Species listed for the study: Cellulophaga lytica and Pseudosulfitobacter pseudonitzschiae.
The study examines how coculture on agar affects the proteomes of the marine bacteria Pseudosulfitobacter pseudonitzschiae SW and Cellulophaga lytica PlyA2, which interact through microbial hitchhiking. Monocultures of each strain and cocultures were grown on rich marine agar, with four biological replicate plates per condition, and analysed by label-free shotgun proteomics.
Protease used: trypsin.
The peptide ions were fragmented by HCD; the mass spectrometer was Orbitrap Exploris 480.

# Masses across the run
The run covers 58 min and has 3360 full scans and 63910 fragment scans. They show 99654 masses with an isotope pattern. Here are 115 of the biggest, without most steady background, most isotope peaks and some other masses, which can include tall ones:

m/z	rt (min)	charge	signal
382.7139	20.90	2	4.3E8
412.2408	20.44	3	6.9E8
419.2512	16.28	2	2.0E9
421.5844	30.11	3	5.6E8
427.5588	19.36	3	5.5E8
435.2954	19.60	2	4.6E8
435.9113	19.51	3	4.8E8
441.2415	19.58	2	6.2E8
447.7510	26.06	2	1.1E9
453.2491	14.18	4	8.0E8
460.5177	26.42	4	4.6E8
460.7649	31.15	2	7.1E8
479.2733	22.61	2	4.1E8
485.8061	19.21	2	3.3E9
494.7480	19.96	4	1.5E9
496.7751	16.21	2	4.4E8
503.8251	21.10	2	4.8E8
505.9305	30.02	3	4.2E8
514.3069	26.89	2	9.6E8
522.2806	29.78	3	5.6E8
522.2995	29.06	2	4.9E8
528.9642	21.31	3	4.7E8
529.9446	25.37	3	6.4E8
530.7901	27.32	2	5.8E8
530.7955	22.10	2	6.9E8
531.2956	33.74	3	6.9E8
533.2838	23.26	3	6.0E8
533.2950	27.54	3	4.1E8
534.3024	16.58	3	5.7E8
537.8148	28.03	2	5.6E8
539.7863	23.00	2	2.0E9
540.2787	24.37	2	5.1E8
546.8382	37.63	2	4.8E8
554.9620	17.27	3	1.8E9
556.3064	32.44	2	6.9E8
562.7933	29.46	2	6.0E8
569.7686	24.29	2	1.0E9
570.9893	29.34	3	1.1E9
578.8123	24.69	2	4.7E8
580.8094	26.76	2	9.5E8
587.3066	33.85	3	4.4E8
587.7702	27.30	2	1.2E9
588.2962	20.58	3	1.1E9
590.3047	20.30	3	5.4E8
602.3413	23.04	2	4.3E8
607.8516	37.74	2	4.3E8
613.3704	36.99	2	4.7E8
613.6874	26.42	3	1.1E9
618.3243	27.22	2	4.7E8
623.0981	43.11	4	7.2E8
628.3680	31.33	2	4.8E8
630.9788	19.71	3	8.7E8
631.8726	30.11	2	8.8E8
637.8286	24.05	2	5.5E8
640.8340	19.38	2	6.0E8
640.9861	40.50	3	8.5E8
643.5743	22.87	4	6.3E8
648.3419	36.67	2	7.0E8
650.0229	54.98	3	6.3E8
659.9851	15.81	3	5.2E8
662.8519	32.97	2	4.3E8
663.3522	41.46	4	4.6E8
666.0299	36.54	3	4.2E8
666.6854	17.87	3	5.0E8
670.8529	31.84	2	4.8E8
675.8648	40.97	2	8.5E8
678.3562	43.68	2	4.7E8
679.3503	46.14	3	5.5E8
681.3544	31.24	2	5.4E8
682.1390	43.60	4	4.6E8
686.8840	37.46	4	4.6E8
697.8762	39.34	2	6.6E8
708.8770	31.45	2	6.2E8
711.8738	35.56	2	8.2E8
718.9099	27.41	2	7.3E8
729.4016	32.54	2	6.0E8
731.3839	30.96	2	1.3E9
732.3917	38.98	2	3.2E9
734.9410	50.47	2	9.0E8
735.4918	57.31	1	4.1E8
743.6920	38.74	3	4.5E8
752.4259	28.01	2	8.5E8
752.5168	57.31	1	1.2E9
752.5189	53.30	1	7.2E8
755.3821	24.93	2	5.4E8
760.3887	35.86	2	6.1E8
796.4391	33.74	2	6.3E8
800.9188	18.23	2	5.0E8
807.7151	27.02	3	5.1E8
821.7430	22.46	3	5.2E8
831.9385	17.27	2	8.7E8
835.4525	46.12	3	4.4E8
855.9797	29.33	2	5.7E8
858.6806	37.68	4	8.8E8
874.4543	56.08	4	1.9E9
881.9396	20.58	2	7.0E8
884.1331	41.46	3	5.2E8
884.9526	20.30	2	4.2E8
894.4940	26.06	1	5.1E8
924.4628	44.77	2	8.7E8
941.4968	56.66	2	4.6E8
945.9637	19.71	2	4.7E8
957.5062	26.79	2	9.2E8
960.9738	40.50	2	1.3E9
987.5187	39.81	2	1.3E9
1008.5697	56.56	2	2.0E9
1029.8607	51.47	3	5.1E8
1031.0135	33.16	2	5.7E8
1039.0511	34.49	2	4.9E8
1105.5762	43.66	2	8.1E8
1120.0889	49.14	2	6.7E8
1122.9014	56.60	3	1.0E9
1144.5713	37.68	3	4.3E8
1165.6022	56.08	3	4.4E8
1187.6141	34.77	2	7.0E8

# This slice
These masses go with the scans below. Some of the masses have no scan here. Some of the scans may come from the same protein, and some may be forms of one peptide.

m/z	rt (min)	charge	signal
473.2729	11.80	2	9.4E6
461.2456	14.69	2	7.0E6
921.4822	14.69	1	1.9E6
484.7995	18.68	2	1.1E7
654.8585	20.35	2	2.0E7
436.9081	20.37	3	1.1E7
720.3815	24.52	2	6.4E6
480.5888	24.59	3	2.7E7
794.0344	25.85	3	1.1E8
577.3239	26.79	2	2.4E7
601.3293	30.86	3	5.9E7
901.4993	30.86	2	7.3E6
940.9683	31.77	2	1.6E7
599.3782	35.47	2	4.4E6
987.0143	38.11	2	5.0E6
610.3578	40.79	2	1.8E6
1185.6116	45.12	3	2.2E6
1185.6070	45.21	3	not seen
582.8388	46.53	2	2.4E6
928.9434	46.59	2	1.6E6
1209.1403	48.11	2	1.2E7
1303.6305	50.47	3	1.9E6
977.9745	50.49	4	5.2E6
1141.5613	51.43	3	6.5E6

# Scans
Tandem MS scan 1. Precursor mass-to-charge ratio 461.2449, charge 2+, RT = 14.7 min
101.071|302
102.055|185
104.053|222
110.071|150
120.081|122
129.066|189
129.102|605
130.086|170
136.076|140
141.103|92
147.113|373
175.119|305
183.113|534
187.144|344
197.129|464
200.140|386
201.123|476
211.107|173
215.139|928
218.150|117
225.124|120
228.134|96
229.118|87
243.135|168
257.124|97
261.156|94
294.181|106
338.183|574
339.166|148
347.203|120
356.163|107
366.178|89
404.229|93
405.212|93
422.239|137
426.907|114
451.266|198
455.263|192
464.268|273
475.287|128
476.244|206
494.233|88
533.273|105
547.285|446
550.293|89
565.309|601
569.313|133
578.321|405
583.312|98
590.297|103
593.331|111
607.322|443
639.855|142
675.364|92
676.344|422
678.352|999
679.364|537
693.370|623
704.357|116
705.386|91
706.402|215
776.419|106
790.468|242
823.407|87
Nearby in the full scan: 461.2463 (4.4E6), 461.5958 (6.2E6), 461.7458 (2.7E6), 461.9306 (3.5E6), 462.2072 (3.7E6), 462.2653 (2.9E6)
Peak annotations:
- 175.119: y1 +R
- 338.183: y2 +Y
- 451.266: y3 +I
- 565.309: y4 +N
- 693.370: y5 +Q
- 229.118: b2 +EV
- 676.344: y5-NH3
- 211.107: b2-H2O
- 339.166: b3-H2O
- 102.055: a1
- 201.123: a2
- 455.263: VQNI internal
- 101.071: immonium Q
- 136.076: immonium Y
Proposed peptides:
* EVQNIYR	0.99
From: Acyl-(Acyl-carrier-protein)--UDP-N-acetylglucosamine O-acyltransferase (Celly_2967, F0RCQ2)

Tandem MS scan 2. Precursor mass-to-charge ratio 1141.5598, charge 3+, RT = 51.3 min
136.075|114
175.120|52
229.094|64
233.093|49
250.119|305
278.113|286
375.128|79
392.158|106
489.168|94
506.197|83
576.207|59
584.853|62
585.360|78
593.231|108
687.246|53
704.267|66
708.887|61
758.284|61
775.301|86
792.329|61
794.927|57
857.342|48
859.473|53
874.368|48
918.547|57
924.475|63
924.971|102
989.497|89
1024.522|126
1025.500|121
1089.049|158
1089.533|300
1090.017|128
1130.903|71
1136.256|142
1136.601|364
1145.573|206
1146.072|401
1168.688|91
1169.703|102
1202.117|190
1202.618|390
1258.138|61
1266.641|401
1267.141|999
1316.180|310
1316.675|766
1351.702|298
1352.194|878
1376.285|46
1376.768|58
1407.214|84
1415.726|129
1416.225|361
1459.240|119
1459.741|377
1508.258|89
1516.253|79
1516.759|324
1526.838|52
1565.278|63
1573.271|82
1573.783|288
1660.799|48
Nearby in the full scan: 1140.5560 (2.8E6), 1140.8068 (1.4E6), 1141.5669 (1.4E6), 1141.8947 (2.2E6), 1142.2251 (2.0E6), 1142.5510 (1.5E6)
Peak annotations:
- 175.120: y1 +R
- 918.547: y7
- 924.475: y15 2+
- 1024.522: y17 2+ +AE
- 1089.049: y18 2+ +E
- 1145.573: y19 2+ +I
- 1202.117: y20 2+ +I
- 1266.641: y21 2+ +E
- 1316.180: y22 2+ +V
- 1351.702: y23 2+ +A
- 1415.726: y24 2+ +Q
- 1459.240: y25 2+ +S
- 1516.253: y26 2+ +N
- 1573.271: y27 2+ +N
- 278.113: b2 +NY
- 392.158: b3 +N
- 506.197: b4 +N
- 593.231: b5 +S
- 792.329: b7 +QA
- 1258.138: y21-NH3 2+
- 1407.214: y24-NH3 2+
- 375.128: b3-NH3
- 489.168: b4-NH3
- 576.207: b5-NH3
- 704.267: b6-NH3
- 775.301: b7-NH3
- 874.368: b8-NH3
- 250.119: a2
- 136.075: immonium Y
- 924.971: y15 2+ 13C
- 1146.072: y19 2+ 13C
- 1202.618: y20 2+ 13C
- 1267.141: y21 2+ 13C
- 1316.675: y22 2+ 13C
- 1352.194: y23 2+ 13C
- 1416.225: y24 2+ 13C
- 1459.741: y25 2+ 13C
- 1573.783: y27 2+ 13C
Proposed peptides:
* NYNNSQAVEIIEAEMEATPERDEILQFIR	0.99
From: Acyl-(Acyl-carrier-protein)--UDP-N-acetylglucosamine O-acyltransferase (Celly_2967, F0RCQ2)

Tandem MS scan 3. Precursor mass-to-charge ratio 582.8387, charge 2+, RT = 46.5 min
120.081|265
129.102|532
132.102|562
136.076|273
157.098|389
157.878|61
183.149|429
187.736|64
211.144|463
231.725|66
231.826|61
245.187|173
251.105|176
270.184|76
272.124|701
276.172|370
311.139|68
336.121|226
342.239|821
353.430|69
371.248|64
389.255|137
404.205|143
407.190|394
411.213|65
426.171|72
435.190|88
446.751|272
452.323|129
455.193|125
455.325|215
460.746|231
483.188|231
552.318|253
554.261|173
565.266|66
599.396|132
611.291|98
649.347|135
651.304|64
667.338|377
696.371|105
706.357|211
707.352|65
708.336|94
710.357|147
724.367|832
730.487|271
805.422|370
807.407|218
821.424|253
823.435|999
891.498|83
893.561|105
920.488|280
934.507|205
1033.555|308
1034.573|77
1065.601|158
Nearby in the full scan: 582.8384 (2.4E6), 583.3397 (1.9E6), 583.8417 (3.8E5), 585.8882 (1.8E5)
Peak annotations: no ion series assigned
Proposed peptides: unidentified

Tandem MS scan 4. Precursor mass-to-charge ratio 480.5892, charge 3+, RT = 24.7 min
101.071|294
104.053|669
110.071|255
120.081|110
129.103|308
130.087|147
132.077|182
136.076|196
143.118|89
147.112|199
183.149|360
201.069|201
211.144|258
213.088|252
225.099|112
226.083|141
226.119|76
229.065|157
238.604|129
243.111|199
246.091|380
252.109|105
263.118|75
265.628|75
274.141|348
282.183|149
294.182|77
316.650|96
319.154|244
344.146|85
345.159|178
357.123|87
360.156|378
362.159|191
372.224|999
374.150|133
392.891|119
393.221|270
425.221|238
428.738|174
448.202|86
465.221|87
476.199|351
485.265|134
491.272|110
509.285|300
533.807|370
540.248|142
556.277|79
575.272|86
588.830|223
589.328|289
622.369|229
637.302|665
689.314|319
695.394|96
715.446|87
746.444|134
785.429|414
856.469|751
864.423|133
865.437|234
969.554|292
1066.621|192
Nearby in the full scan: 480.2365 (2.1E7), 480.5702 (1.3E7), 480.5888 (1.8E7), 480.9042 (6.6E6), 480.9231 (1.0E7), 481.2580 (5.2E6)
Peak annotations:
- 147.112: y1 +K
- 372.224: y4 +PGA
- 509.285: y5 +H
- 622.369: y6 +I
- 785.429: y7 +Y
- 393.221: y7 2+
- 856.469: y8 +A
- 428.738: y8 2+
- 969.554: y9 +L
- 533.807: y10 2+ +P
- 246.091: b2 +MN
- 374.150: b3 +Q
- 129.103: y1-H2O
- 130.087: y1-NH3
- 589.328: y11-NH3 2+
- 229.065: b2-NH3
- 357.123: b3-NH3
- 183.149: PL-CO internal
- 211.144: PL internal
- 226.119: QP internal
- 243.111: NQ internal
- 282.183: PLA internal
- 695.394: PLAYIH internal
- 101.071: immonium Q
- 104.053: immonium M
- 110.071: immonium H
- 136.076: immonium Y
Proposed peptides:
* MNQPLAYIHPGAK	0.99
From: Acyl-(Acyl-carrier-protein)--UDP-N-acetylglucosamine O-acyltransferase (Celly_2967, F0RCQ2)
Probably mixed in: SHHNVGGLPDFMK, 3+, precursor 480.24. Ions: b2 225.099, b3 362.159, y3 425.221, b4 476.199, y4 540.248, b5 575.272, y5 637.302, b7 689.314

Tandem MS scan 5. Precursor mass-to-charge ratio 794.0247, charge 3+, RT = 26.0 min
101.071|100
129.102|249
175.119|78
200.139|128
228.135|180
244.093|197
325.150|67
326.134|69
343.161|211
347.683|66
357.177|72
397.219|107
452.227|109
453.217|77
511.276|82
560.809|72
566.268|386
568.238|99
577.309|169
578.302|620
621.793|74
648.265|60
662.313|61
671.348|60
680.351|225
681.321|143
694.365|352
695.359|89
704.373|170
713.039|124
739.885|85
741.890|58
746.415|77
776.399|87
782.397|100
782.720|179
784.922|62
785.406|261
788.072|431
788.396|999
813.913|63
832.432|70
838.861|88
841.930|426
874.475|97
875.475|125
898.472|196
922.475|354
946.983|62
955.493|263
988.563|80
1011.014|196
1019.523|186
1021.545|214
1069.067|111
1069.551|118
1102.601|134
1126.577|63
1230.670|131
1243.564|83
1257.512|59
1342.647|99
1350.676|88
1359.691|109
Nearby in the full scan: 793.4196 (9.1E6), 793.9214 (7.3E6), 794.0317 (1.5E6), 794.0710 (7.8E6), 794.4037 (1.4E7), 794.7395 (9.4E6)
Peak annotations: no ion series assigned
Proposed peptides: unidentified
Part of the spectrum fits: QDVQNLGFKDDVVEVKNGYGR, 3+, precursor 794.07. Ions: y1 175.119, b2 244.093, b3 343.161, y4 452.227, y5 566.268, y6 694.365, y8 922.475, y9 1021.545

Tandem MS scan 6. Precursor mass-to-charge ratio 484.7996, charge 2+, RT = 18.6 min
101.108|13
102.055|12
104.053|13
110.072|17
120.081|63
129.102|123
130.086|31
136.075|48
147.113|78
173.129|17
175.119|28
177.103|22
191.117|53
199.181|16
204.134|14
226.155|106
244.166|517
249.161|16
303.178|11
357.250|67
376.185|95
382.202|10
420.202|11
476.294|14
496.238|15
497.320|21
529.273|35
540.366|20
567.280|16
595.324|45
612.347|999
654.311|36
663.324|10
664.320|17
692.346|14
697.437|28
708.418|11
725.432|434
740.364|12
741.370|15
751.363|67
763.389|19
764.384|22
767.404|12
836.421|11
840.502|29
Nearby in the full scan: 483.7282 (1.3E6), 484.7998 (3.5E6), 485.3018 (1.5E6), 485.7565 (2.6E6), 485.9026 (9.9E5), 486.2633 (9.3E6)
Peak annotations:
- 147.113: y1 +K
- 840.502: y7
- 129.102: y1-H2O
- 130.086: y1-NH3
- 101.108: a1
- 476.294: parent-NH3 2+
- 110.072: immonium H
Proposed peptides:
* KHLLSKDK	0.25
From: Sulfatase (Celly_0435, F0R9E8), if the peptide is right

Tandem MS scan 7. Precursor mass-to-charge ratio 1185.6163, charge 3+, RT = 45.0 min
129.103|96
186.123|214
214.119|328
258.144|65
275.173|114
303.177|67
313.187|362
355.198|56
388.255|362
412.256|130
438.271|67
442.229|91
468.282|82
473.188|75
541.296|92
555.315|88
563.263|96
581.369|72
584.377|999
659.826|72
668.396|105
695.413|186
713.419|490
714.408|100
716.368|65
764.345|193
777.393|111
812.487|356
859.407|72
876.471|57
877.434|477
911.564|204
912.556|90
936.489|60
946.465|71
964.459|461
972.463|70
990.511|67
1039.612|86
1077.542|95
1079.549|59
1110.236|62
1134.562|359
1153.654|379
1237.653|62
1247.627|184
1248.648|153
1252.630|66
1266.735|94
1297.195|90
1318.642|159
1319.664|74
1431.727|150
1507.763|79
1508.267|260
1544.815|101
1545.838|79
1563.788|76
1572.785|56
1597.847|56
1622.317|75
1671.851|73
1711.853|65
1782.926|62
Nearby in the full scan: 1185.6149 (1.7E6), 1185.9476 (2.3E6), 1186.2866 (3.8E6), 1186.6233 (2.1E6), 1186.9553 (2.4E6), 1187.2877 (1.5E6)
Peak annotations:
- 303.177: y3 +GAR
- 563.263: y5 +ME
- 777.393: y7 +TI
- 876.471: y8 +V
- 990.511: y9 +N
- 1077.542: y10 +S
- 1134.562: y11 +G
- 1247.627: y12 +I
- 214.119: b2 +NV
- 313.187: b3 +V
- 412.256: b4 +V
- 541.296: b5 +E
- 1237.653: b11
- 1711.853: y32-NH3 2+
- 186.123: a2
- 258.144: IGS internal
Proposed peptides:
* NVVVEPFTTIHNNVVIGEGTWIGSNVTIMEGAR at M+1	0.70
* NVVVEPFTTIHNN[+0.9840]VVIGEGTWIGSNVTIMEGAR	0.10
* NVVVEPFTTIHN[+0.9840]NVVIGEGTWIGSNVTIMEGAR	0.05
Either deamidation, or the instrument picked a heavier isotope.
From: Acyl-(Acyl-carrier-protein)--UDP-N-acetylglucosamine O-acyltransferase (Celly_2967, F0RCQ2)

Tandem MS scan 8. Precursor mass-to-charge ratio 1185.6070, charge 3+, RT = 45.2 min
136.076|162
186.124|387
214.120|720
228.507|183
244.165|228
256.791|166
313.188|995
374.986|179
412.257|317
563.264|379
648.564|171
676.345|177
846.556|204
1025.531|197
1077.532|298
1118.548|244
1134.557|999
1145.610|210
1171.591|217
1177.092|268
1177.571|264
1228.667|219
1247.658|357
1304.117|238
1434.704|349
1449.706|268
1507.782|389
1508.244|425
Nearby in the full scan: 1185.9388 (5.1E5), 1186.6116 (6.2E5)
Peak annotations:
- 563.264: y5
- 676.345: y6 +I
- 1077.532: y10
- 1134.557: y11 +G
- 1247.658: y12 +I
- 1507.782: y28 2+
- 214.120: b2 +NV
- 313.188: b3 +V
- 412.257: b4 +V
- 1449.706: b13-NH3
- 186.124: a2
Proposed peptides:
* NVVVEPFTTIHNN[+0.9840]VVIGEGTWIGSNVTIMEGAR	0.50
* NVVVEPFTTIHN[+0.9840]NVVIGEGTWIGSNVTIMEGAR	0.40
From: Acyl-(Acyl-carrier-protein)--UDP-N-acetylglucosamine O-acyltransferase (Celly_2967, F0RCQ2)

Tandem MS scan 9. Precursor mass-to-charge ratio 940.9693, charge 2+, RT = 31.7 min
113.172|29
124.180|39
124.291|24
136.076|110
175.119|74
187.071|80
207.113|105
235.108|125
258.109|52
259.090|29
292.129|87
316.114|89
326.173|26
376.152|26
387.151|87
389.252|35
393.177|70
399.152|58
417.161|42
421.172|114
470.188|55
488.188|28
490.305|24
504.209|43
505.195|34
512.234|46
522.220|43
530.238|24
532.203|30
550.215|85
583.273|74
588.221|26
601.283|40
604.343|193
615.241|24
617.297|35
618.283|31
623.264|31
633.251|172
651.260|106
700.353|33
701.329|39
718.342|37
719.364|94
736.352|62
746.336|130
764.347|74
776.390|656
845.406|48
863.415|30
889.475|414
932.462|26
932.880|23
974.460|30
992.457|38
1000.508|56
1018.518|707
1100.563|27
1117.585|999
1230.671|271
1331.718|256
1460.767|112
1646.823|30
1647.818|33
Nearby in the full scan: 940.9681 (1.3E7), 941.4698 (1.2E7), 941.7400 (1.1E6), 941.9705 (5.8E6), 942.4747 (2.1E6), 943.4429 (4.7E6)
Peak annotations:
- 175.119: y1 +R
- 389.252: y3 +TI
- 604.343: y5 +NT
- 719.364: y6 +D
- 776.390: y7 +G
- 889.475: y8 +I
- 1018.518: y9 +E
- 1117.585: y10 +V
- 1230.671: y11 +I
- 1331.718: y12 +T
- 1460.767: y13 +E
- 1646.823: y15 +GE
- 235.108: b2 +YA
- 292.129: b3 +G
- 421.172: b4 +E
- 550.215: b5 +E
- 651.260: b6 +T
- 764.347: b7 +I
- 863.415: b8 +V
- 992.457: b9 +E
- 1000.508: y9-H2O
- 1100.563: y10-NH3
- 532.203: b5-H2O
- 633.251: b6-H2O
- 746.336: b7-H2O
- 845.406: b8-H2O
- 207.113: a2
- 393.177: a4
- 522.220: a5
- 623.264: a6
- 736.352: a7
- 932.462: parent-NH3 2+
- 187.071: GE internal
- 258.109: AGE internal
- 316.114: GEE internal
- 387.151: AGEE internal
- 417.161: GEET internal
- 136.076: immonium Y
- 1647.818: y15 13C
Proposed peptides:
* YAGEETIVEIGDNTTIR	0.99
From: Acyl-(Acyl-carrier-protein)--UDP-N-acetylglucosamine O-acyltransferase (Celly_2967, F0RCQ2)

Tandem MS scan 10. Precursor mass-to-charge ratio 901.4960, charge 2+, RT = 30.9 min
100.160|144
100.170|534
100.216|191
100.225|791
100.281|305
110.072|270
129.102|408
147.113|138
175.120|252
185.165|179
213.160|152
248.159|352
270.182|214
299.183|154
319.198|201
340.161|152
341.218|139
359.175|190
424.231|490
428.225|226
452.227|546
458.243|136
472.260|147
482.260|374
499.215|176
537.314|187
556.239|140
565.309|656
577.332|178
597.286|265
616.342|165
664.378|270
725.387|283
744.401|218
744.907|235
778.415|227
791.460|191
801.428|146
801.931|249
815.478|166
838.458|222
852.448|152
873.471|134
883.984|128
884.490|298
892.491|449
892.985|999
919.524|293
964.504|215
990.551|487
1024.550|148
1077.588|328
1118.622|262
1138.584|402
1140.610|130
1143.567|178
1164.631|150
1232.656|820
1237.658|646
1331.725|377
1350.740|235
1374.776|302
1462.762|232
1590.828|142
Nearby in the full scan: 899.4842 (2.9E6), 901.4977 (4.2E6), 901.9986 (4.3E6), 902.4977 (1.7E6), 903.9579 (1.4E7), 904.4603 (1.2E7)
Peak annotations:
- 175.120: y1 +R
- 815.478: y8
- 1077.588: y10 +YV
- 1164.631: y11 +S
- 1374.776: y13 +PL
- 299.183: b3 +AAR
- 428.225: b4 +E
- 725.387: b7 +PLS
- 1140.610: b11-NH3
- 892.491: parent-H2O 2+
- 892.985: parent-NH3 2+
Proposed peptides:
* AAREPLSYVGINSVGLR	0.90
From: Acyl-(Acyl-carrier-protein)--UDP-N-acetylglucosamine O-acyltransferase (Celly_2967, F0RCQ2)

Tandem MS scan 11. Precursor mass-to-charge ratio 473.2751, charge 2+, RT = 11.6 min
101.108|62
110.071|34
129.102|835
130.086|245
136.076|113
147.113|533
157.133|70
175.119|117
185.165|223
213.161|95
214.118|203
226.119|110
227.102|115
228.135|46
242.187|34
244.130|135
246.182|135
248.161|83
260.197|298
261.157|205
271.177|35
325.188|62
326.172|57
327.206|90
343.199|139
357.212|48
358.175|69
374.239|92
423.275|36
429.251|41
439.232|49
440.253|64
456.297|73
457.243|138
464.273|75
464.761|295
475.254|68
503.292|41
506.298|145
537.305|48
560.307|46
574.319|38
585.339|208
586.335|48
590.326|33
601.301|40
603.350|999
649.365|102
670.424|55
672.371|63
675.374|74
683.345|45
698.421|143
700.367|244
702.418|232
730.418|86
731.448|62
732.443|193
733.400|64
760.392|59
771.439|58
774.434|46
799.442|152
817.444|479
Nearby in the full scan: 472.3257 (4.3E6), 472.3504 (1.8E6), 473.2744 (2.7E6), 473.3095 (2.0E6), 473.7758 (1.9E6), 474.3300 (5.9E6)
Peak annotations:
- 147.113: y1 +K
- 246.182: y2 +V
- 506.298: y4 +PY
- 603.350: y5 +P
- 702.418: y6 +V
- 817.444: y7 +D
- 244.130: b2 +KD
- 343.199: b3 +V
- 440.253: b4 +P
- 537.305: b5 +P
- 700.367: b6 +Y
- 799.442: b7 +V
- 129.102: y1-H2O
- 130.086: y1-NH3
- 226.119: b2-H2O
- 227.102: b2-NH3
- 325.188: b3-H2O
- 326.172: b3-NH3
- 683.345: b6-NH3
- 101.108: a1
- 672.371: a6
- 771.439: a7
- 464.273: parent-H2O 2+
- 464.761: parent-NH3 2+
- 358.175: PPY internal
- 457.243: VPPY internal
- 136.076: immonium Y
Proposed peptides:
* KDVPPYVK	0.99
From: Acyl-(Acyl-carrier-protein)--UDP-N-acetylglucosamine O-acyltransferase (Celly_2967, F0RCQ2)

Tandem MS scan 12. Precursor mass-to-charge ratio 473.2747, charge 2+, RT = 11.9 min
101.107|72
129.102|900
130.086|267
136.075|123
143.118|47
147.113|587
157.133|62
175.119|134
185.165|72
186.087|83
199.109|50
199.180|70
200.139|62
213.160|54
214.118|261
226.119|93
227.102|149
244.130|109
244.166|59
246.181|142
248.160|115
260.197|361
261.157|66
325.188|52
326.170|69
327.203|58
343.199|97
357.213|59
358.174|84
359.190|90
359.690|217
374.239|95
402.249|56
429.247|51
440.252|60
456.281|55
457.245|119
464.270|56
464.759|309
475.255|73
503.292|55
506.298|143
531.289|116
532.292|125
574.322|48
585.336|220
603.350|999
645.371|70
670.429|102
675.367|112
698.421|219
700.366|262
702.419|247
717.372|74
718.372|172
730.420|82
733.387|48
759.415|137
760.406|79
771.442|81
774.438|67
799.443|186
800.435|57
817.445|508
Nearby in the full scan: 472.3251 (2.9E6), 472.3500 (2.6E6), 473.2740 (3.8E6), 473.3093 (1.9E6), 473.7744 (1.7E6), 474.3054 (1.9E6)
The same precursor as scan 11 and at about the same time. Recurring here: that scan's b6, b7, y1, y2, y4, y5, y6 and y7.
Peak annotations:
- 147.113: y1 +K
- 246.181: y2 +V
- 506.298: y4 +PY
- 603.350: y5 +P
- 702.419: y6 +V
- 817.445: y7 +D
- 244.130: b2 +KD
- 343.199: b3 +V
- 440.252: b4 +P
- 700.366: b6 +PY
- 799.443: b7 +V
- 129.102: y1-H2O
- 130.086: y1-NH3
- 226.119: b2-H2O
- 227.102: b2-NH3
- 325.188: b3-H2O
- 326.170: b3-NH3
- 101.107: a1
- 771.442: a7
- 464.270: parent-H2O 2+
- 464.759: parent-NH3 2+
- 358.174: PPY internal
- 457.245: VPPY internal
- 136.075: immonium Y
Proposed peptides:
* KDVPPYVK	0.99
From: Acyl-(Acyl-carrier-protein)--UDP-N-acetylglucosamine O-acyltransferase (Celly_2967, F0RCQ2)

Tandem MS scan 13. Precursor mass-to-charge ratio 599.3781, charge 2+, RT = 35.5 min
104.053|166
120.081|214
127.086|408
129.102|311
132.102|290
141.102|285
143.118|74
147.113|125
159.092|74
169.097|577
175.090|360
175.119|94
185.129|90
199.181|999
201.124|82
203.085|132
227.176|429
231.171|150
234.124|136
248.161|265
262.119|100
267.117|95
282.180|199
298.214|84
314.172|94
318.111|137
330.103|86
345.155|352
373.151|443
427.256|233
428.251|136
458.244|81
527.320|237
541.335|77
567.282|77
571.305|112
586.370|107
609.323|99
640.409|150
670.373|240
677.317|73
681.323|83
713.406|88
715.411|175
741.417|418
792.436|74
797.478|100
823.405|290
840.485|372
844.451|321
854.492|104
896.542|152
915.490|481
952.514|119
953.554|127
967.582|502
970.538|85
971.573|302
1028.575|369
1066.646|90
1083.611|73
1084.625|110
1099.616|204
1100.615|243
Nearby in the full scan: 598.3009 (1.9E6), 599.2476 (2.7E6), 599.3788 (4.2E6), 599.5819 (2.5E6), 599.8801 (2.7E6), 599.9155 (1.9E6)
Peak annotations:
- 132.102: y1 +L
- 231.171: y2 +V
- 314.172: b3 +EAL
- 427.256: b4 +L
- 854.492: b8
- 967.582: b9 +I
- 1066.646: b10 +V
- 527.320: y5-H2O
- 640.409: y6-H2O
Proposed peptides:
* EALLILNSIVL	0.55
From: Sulfatase (Celly_0435, F0R9E8), if the peptide is right

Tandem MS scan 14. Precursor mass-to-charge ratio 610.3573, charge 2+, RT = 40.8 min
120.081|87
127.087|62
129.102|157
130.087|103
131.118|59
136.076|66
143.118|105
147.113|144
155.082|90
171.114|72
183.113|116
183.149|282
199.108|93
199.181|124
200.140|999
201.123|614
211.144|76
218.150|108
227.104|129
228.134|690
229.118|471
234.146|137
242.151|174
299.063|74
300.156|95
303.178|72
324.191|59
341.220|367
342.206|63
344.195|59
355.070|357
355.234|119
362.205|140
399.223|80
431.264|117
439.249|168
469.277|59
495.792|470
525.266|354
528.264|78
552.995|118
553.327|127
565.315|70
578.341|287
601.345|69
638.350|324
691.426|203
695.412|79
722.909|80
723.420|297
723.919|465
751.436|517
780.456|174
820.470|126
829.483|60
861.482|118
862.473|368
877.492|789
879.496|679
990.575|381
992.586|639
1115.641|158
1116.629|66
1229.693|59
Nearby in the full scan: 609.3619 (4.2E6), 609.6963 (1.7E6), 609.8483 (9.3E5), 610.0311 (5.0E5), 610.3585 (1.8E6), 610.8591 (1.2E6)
Peak annotations:
- 147.113: y1 +K
- 234.146: y2 +S
- 362.205: y3 +Q
- 525.266: y4 +Y
- 638.350: y5 +L
- 751.436: y6 +L
- 879.496: y7 +Q
- 992.586: y8 +I
- 553.327: y9 2+ +L
- 228.134: b2 +NL
- 341.220: b3 +I
- 469.277: b4 +Q
- 129.102: y1-H2O
- 130.087: y1-NH3
- 344.195: y3-H2O
- 861.482: y7-H2O
- 862.473: y7-NH3
- 324.191: b3-NH3
- 200.140: a2
- 601.345: parent-H2O 2+
- 242.151: IQ internal
- 355.234: LIQ internal
- 136.076: immonium Y
Proposed peptides:
* NLIQLLYQSK	0.99
From: Sulfatase (Celly_0435, F0R9E8)

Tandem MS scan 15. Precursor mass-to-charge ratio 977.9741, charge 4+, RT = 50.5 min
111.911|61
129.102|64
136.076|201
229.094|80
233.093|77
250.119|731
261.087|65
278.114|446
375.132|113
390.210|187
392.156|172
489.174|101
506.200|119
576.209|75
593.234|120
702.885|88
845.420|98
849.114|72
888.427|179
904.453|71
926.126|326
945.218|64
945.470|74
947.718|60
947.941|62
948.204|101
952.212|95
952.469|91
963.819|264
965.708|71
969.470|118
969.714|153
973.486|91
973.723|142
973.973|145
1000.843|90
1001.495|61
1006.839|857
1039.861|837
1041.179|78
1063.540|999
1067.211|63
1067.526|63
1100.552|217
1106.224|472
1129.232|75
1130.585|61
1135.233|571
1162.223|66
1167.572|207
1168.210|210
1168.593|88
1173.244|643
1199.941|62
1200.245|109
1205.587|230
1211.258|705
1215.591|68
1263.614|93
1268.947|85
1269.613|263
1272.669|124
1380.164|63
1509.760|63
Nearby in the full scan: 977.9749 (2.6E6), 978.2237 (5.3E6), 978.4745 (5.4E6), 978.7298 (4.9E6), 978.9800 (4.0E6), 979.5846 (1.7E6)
Relative to scan 2, the neutral mass is about 486.21 Da heavier. Recurring here: that scan's b2, b3, b4 and b5. Moved by the same mass, divided by the ion's charge: that scan's y15 2+ to 1167.572 (y19 2+ here), y21 2+ to 1509.760 (y25 2+ here).
Peak annotations:
- 390.210: y3 +SQR
- 702.885: y11 2+
- 1167.572: y19 2+
- 845.420: y21 3+ +AE
- 888.427: y22 3+ +E
- 926.126: y23 3+ +I
- 963.819: y24 3+ +I
- 1509.760: y25 2+ +E
- 1006.839: y25 3+
- 1039.861: y26 3+ +V
- 1063.540: y27 3+ +A
- 1106.224: y28 3+ +Q
- 1135.233: y29 3+ +S
- 1173.244: y30 3+ +N
- 1211.258: y31 3+ +N
- 278.114: b2 +NY
- 392.156: b3 +N
- 506.200: b4 +N
- 593.234: b5 +S
- 904.453: y7-NH3
- 1380.164: y23-NH3 2+
- 261.087: b2-NH3
- 375.132: b3-NH3
- 489.174: b4-NH3
- 576.209: b5-NH3
- 250.119: a2
- 973.486: parent-H2O 4+
- 973.723: parent-NH3 4+
- 229.094: NN internal
- 136.076: immonium Y
- 973.973: parent-NH3 4+ 13C
Proposed peptides:
* NYNNSQAVEIIEAEMEATPERDEILQFIRDSQR	0.90
From: Acyl-(Acyl-carrier-protein)--UDP-N-acetylglucosamine O-acyltransferase (Celly_2967, F0RCQ2)

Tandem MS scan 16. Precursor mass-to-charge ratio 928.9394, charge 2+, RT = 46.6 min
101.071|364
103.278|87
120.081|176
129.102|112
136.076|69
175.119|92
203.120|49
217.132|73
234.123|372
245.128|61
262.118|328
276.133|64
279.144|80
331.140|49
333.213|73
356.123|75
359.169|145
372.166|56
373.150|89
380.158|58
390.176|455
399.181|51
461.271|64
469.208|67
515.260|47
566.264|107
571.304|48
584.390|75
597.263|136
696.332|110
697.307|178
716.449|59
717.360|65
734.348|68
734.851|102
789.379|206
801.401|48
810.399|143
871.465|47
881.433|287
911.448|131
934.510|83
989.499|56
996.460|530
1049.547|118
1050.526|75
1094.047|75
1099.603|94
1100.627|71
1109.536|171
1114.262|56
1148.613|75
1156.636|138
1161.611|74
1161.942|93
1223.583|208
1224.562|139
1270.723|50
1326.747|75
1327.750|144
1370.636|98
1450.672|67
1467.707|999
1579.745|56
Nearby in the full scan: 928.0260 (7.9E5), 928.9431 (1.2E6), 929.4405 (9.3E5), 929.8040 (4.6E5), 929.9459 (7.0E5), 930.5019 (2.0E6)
Peak annotations:
- 175.119: y1 +R
- 566.264: y4 +NNY
- 697.307: y5 +M
- 810.399: y6 +L
- 881.433: y7 +A
- 996.460: y8 +D
- 1109.536: y9 +I
- 1223.583: y10 +N
- 1370.636: y11 +F
- 1467.707: y12 +P
- 734.348: y12 2+
- 262.118: b2 +NF
- 390.176: b3 +Q
- 1450.672: y12-NH3
- 789.379: y13-H2O 2+
- 372.166: b3-H2O
- 373.150: b3-NH3
- 234.123: a2
- 217.132: PF-CO internal
- 245.128: PF internal
- 276.133: FQ internal
- 359.169: PFN internal
- 101.071: immonium Q
- 120.081: immonium F
- 136.076: immonium Y
- 734.851: y12 2+ 13C
Proposed peptides:
* NFQPFNIDALMNNYR	0.99
From: Sulfatase (Celly_0435, F0R9E8)

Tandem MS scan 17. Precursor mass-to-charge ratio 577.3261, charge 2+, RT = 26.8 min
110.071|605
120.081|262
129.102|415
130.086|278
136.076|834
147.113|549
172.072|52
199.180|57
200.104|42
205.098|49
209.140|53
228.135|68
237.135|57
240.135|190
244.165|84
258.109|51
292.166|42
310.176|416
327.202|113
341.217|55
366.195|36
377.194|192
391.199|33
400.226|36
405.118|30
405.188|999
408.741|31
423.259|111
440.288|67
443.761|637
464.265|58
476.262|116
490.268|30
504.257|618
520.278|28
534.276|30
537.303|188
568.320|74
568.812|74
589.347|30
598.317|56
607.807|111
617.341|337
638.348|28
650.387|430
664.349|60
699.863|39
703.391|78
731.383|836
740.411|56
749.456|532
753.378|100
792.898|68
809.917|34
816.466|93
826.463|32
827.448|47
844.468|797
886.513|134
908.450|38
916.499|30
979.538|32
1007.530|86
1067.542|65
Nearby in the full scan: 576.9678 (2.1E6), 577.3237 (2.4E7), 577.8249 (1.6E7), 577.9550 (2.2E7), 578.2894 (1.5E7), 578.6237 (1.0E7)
Peak annotations:
- 147.113: y1 +K
- 310.176: y2 +Y
- 423.259: y3 +L
- 400.226: b3 +KDR
- 731.383: b6 +M[+15.9949]LA
- 366.195: b6 2+
- 844.468: b7 +L
- 1007.530: b8 +Y
- 129.102: y1-H2O
- 130.086: y1-NH3
- 292.166: y2-H2O
- 826.463: b7-H2O
- 827.448: b7-NH3
- 703.391: a6
- 979.538: a8
- 568.320: parent-H2O 2+
- 568.812: parent-NH3 2+
- 136.076: immonium Y
Proposed peptides:
* KDRM[+15.9949]LALYK	0.95
From: Peptidase M16 domain protein (Celly_1214, F0RG76)

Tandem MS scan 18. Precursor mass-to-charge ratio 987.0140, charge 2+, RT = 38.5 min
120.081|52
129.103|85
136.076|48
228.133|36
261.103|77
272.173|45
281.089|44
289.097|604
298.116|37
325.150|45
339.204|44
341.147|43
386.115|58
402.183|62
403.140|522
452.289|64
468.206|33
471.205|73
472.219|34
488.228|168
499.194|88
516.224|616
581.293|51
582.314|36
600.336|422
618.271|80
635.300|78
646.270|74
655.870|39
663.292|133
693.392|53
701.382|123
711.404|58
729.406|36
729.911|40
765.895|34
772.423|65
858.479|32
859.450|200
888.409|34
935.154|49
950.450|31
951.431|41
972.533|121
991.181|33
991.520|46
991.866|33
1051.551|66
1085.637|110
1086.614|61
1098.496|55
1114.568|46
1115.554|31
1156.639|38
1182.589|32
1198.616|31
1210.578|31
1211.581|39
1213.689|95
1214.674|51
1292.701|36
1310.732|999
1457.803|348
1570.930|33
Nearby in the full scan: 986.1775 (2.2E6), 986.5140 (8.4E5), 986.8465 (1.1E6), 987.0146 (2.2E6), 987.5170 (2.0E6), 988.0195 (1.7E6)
Peak annotations:
- 600.336: y5
- 701.382: y6 +T
- 772.423: y7 +A
- 859.450: y8 +S
- 972.533: y9 +I
- 1213.689: y12 +GAI
- 1310.732: y13 +P
- 655.870: y13 2+
- 1457.803: y14 +F
- 729.406: y14 2+
- 289.097: b2 +NC[+71.0371]
- 403.140: b3 +N
- 516.224: b4 +I
- 663.292: b5 +F
- 888.409: b8 +PGA
- 1114.568: b10 +II
- 129.103: y1-H2O
- 386.115: b3-NH3
- 499.194: b4-NH3
- 646.270: b5-NH3
- 261.103: a2
- 488.228: a4
- 635.300: a5
- 228.133: NI internal
- 339.204: PGAI internal
- 341.147: PQD internal
- 402.183: C[+71.0371]NI internal
- 452.289: PGAII internal
- 120.081: immonium F
- 729.911: y14 2+ 13C
Proposed peptides:
* NC[+71.0371]NIFPGAIISATPQDLK	0.90
From: Acyl-(Acyl-carrier-protein)--UDP-N-acetylglucosamine O-acyltransferase (Celly_2967, F0RCQ2)

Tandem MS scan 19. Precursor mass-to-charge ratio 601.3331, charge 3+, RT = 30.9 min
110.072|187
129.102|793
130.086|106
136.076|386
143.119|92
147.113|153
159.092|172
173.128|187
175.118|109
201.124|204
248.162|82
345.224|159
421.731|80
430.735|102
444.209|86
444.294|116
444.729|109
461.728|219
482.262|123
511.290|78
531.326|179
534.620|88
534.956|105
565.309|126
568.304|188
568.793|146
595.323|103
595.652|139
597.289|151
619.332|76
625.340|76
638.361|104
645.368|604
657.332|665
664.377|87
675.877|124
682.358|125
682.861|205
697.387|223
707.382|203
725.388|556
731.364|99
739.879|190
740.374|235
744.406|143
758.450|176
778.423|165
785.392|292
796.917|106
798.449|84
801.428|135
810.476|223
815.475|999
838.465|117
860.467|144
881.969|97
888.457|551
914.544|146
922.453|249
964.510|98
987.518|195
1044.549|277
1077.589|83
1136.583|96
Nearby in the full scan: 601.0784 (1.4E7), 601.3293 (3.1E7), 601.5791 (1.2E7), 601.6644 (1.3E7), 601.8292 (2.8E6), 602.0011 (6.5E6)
Same neutral mass as scan 10, at another charge and at about the same time. Shared peaks include scan 10's b7, y1, y8 and y10.
Peak annotations:
- 175.118: y1 +R
- 345.224: y3 +GL
- 444.294: y4 +V
- 531.326: y5 +S
- 645.368: y6 +N
- 758.450: y7 +I
- 815.475: y8 +G
- 914.544: y9 +V
- 1077.589: y10 +Y
- 638.361: b6
- 725.388: b7 +S
- 888.457: b8 +Y
- 444.729: b8 2+
- 987.518: b9 +V
- 1044.549: b10 +G
- 798.449: y8-NH3
- 707.382: b7-H2O
- 860.467: a8
- 595.323: parent-H2O 3+
- 595.652: parent-NH3 3+
- 173.128: LS-CO internal
- 201.124: LS internal
- 136.076: immonium Y
Proposed peptides:
* AAREPLSYVGINSVGLR	0.90
From: Acyl-(Acyl-carrier-protein)--UDP-N-acetylglucosamine O-acyltransferase (Celly_2967, F0RCQ2)

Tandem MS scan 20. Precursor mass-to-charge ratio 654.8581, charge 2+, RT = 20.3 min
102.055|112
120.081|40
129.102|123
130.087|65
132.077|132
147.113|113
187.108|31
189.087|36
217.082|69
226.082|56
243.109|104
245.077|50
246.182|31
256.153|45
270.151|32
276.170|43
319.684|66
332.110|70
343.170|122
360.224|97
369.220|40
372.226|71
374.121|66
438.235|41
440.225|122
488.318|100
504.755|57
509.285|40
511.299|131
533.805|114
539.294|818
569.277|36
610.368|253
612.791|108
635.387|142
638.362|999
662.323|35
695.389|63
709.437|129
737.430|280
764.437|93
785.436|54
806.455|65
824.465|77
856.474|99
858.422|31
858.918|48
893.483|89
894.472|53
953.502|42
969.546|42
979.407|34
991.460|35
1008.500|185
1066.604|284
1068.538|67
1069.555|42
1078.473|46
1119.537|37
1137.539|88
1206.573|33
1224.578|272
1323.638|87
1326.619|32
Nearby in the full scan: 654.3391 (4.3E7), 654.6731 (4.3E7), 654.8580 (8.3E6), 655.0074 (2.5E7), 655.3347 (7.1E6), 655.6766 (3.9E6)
Relative to scan 4, the neutral mass is about 131.04 Da lighter. The peaks in common include scan 4's y1, y4, y5, y7, y8, y9 and y10 2+. Shifted by that mass: that scan's b3 to 243.109 (b2 here).
Peak annotations:
- 147.113: y1 +K
- 372.226: y4 +PGA
- 509.285: y5 +H
- 785.436: y7 +YI
- 856.474: y8 +A
- 969.546: y9 +L
- 1066.604: y10 +P
- 533.805: y10 2+
- 243.109: b2 +NQ
- 129.102: y1-H2O
- 130.087: y1-NH3
- 226.082: b2-NH3
Proposed peptides:
* NQPLAYIHPGAK	0.90
From: Acyl-(Acyl-carrier-protein)--UDP-N-acetylglucosamine O-acyltransferase (Celly_2967, F0RCQ2)
Probably mixed in: RGEPVVVSEDEEFKNVK, 3+, precursor 654.34. Ions: y2 246.182, b3 343.170, y3 360.224, b4 440.225, y4 488.318, b5 539.294, y5 635.387, b6 638.362, b7 737.430, b8 824.465, b9 953.502, y8 1008.500, b10 1068.538, y9 1137.539, y10 1224.578, y11 1323.638, b12 1326.619

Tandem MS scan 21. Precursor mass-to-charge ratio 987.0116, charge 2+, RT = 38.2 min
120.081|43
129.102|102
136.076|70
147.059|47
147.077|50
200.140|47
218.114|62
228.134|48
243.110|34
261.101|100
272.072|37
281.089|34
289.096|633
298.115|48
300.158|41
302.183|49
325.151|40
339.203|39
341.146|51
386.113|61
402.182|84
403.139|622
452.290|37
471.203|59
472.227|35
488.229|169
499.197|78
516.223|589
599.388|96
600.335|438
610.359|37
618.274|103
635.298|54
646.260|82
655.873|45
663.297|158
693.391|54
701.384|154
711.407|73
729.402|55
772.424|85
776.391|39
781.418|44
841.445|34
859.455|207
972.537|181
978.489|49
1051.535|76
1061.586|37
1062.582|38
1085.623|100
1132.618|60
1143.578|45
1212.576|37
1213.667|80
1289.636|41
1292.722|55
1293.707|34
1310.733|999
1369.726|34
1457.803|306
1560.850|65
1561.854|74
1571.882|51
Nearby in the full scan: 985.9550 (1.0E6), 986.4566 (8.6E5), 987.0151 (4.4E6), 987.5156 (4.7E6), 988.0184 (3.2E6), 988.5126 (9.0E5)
The same precursor as scan 18 and at about the same time. Shared peaks include that scan's y7, y8, y9, y12, y13, y13 2+, y14 and y14 2+.
Peak annotations:
- 600.335: y5
- 701.384: y6 +T
- 772.424: y7 +A
- 859.455: y8 +S
- 972.537: y9 +I
- 1085.623: y10 +I
- 1213.667: y12 +GA
- 1310.733: y13 +P
- 655.873: y13 2+
- 1457.803: y14 +F
- 729.402: y14 2+
- 289.096: b2 +NC[+71.0371]
- 403.139: b3 +N
- 516.223: b4 +I
- 663.297: b5 +F
- 129.102: y1-H2O
- 841.445: y8-H2O
- 1292.722: y13-H2O
- 1293.707: y13-NH3
- 272.072: b2-NH3
- 386.113: b3-NH3
- 499.197: b4-NH3
- 646.260: b5-NH3
- 261.101: a2
- 488.229: a4
- 635.298: a5
- 978.489: parent-NH3 2+
- 200.140: NI-CO internal
- 228.134: NI internal
- 339.203: PGAI internal
- 341.146: PQD internal
- 402.182: C[+71.0371]NI internal
- 452.290: PGAII internal
- 120.081: immonium F
Proposed peptides:
* NC[+71.0371]NIFPGAIISATPQDLK	0.90
From: Acyl-(Acyl-carrier-protein)--UDP-N-acetylglucosamine O-acyltransferase (Celly_2967, F0RCQ2)

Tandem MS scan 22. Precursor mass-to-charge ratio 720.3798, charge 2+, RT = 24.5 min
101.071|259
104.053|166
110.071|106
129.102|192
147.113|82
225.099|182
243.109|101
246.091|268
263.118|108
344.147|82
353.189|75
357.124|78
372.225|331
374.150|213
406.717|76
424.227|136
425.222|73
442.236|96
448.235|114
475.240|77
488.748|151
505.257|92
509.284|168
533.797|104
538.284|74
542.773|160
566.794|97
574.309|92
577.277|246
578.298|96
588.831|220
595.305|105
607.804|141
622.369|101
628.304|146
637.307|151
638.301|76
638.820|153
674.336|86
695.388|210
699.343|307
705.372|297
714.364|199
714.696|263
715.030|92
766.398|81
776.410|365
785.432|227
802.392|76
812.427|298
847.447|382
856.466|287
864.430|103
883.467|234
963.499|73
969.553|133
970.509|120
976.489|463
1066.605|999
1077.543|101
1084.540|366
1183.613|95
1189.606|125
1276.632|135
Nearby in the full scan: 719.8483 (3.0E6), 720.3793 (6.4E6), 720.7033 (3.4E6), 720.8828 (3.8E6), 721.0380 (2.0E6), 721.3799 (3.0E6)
The same neutral mass as scan 4, in a different charge state and at about the same time. Shared peaks include that scan's b3, y1, y4, y5, y6, y7, y8 and y9.
Peak annotations:
- 147.113: y1 +K
- 372.225: y4 +PGA
- 509.284: y5 +H
- 622.369: y6 +I
- 785.432: y7 +Y
- 856.466: y8 +A
- 969.553: y9 +L
- 1066.605: y10 +P
- 246.091: b2 +MN
- 374.150: b3 +Q
- 129.102: y1-H2O
- 357.124: b3-NH3
- 638.301: b6-NH3
- 695.388: PLAYIH internal
- 101.071: immonium Q
- 104.053: immonium M
- 110.071: immonium H
Proposed peptides:
* MNQPLAYIHPGAK	0.99
From: Acyl-(Acyl-carrier-protein)--UDP-N-acetylglucosamine O-acyltransferase (Celly_2967, F0RCQ2)

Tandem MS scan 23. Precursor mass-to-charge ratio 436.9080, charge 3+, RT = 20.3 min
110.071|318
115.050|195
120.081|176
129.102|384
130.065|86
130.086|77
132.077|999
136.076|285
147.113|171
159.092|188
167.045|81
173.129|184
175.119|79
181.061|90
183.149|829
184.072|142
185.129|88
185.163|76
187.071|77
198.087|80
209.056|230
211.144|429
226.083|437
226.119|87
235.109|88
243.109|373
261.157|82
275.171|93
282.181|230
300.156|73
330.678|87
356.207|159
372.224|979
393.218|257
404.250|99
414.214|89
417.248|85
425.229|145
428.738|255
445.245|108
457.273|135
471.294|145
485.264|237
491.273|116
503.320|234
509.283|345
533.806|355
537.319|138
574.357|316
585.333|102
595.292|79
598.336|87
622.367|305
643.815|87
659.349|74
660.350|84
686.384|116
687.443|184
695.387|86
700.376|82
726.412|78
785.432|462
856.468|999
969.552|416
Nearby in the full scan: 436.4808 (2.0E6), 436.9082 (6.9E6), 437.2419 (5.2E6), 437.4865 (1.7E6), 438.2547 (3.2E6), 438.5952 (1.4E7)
The same neutral mass as scan 20, in a different charge state and at about the same time. Recurring here: scan 20's b2, y1, y4, y5, y7, y8, y9 and y10 2+.
Peak annotations:
- 147.113: y1 +K
- 275.171: y3 +GA
- 372.224: y4 +P
- 509.283: y5 +H
- 622.367: y6 +I
- 785.432: y7 +Y
- 393.218: y7 2+
- 856.468: y8 +A
- 428.738: y8 2+
- 969.552: y9 +L
- 533.806: y10 2+ +P
- 356.207: y10 3+
- 243.109: b2 +NQ
- 129.102: y1-H2O
- 130.086: y1-NH3
- 226.083: b2-NH3
- 183.149: PL-CO internal
- 185.129: LA internal
- 211.144: PL internal
- 226.119: QP internal
- 235.109: AY internal
- 282.181: PLA internal
- 414.214: YIH internal
- 445.245: PLAY internal
- 695.387: PLAYIH internal
- 110.071: immonium H
- 136.076: immonium Y
Proposed peptides:
* NQPLAYIHPGAK	0.99
From: Acyl-(Acyl-carrier-protein)--UDP-N-acetylglucosamine O-acyltransferase (Celly_2967, F0RCQ2)

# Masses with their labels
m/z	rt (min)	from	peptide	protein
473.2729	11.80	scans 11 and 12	KDVPPYVK	Acyl-(Acyl-carrier-protein)--UDP-N-acetylglucosamine O-acyltransferase (F0RCQ2)
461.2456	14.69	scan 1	EVQNIYR	Acyl-(Acyl-carrier-protein)--UDP-N-acetylglucosamine O-acyltransferase (F0RCQ2)
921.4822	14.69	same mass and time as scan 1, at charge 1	EVQNIYR	Acyl-(Acyl-carrier-protein)--UDP-N-acetylglucosamine O-acyltransferase (F0RCQ2)
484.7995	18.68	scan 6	KHLLSKDK (only a guess)	Sulfatase (F0R9E8), if the peptide is right
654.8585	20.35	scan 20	NQPLAYIHPGAK	Acyl-(Acyl-carrier-protein)--UDP-N-acetylglucosamine O-acyltransferase (F0RCQ2)
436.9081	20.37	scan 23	NQPLAYIHPGAK	Acyl-(Acyl-carrier-protein)--UDP-N-acetylglucosamine O-acyltransferase (F0RCQ2)
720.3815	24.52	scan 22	MNQPLAYIHPGAK	Acyl-(Acyl-carrier-protein)--UDP-N-acetylglucosamine O-acyltransferase (F0RCQ2)
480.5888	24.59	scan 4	MNQPLAYIHPGAK	Acyl-(Acyl-carrier-protein)--UDP-N-acetylglucosamine O-acyltransferase (F0RCQ2)
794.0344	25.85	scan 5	unknown	-
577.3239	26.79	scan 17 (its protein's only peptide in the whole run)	KDRM[+15.9949]LALYK	Peptidase M16 domain protein (F0RG76) (rests on one peptide)
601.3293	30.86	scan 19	AAREPLSYVGINSVGLR	Acyl-(Acyl-carrier-protein)--UDP-N-acetylglucosamine O-acyltransferase (F0RCQ2)
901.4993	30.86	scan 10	AAREPLSYVGINSVGLR	Acyl-(Acyl-carrier-protein)--UDP-N-acetylglucosamine O-acyltransferase (F0RCQ2)
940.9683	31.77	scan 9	YAGEETIVEIGDNTTIR	Acyl-(Acyl-carrier-protein)--UDP-N-acetylglucosamine O-acyltransferase (F0RCQ2)
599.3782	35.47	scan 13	EALLILNSIVL (uncertain)	Sulfatase (F0R9E8), if the peptide is right
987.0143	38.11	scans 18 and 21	NC[+71.0371]NIFPGAIISATPQDLK	Acyl-(Acyl-carrier-protein)--UDP-N-acetylglucosamine O-acyltransferase (F0RCQ2)
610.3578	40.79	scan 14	NLIQLLYQSK	Sulfatase (F0R9E8)
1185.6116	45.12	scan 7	NVVVEPFTTIHNNVVIGEGTWIGSNVTIMEGAR at M+1 (uncertain)	Acyl-(Acyl-carrier-protein)--UDP-N-acetylglucosamine O-acyltransferase (F0RCQ2)
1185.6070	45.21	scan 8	NVVVEPFTTIHNN[+0.9840]VVIGEGTWIGSNVTIMEGAR (uncertain)	Acyl-(Acyl-carrier-protein)--UDP-N-acetylglucosamine O-acyltransferase (F0RCQ2)
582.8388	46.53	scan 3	unknown	-
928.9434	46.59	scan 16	NFQPFNIDALMNNYR	Sulfatase (F0R9E8)
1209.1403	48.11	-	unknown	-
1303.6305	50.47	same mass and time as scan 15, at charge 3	NYNNSQAVEIIEAEMEATPERDEILQFIRDSQR	Acyl-(Acyl-carrier-protein)--UDP-N-acetylglucosamine O-acyltransferase (F0RCQ2)
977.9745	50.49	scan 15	NYNNSQAVEIIEAEMEATPERDEILQFIRDSQR	Acyl-(Acyl-carrier-protein)--UDP-N-acetylglucosamine O-acyltransferase (F0RCQ2)
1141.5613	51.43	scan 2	NYNNSQAVEIIEAEMEATPERDEILQFIR	Acyl-(Acyl-carrier-protein)--UDP-N-acetylglucosamine O-acyltransferase (F0RCQ2)

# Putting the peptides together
- Scans 1, 2, 4, 7, 8, 9, 10, 11, 12, 15, 18, 19, 20, 21, 22 and 23: 10 peptides of Acyl-(Acyl-carrier-protein)--UDP-N-acetylglucosamine O-acyltransferase (Celly_2967, F0RCQ2). These scans cover residues 1-13, 17-49, 53-87, 172-196, 207-213 and 219-251 of its 261 residues.
- Scans 14 and 16: 2 peptides of Sulfatase (Celly_0435, F0R9E8). These scans cover residues 352-366 and 552-561 of its 613 residues. Scans 6 and 13 may belong here too.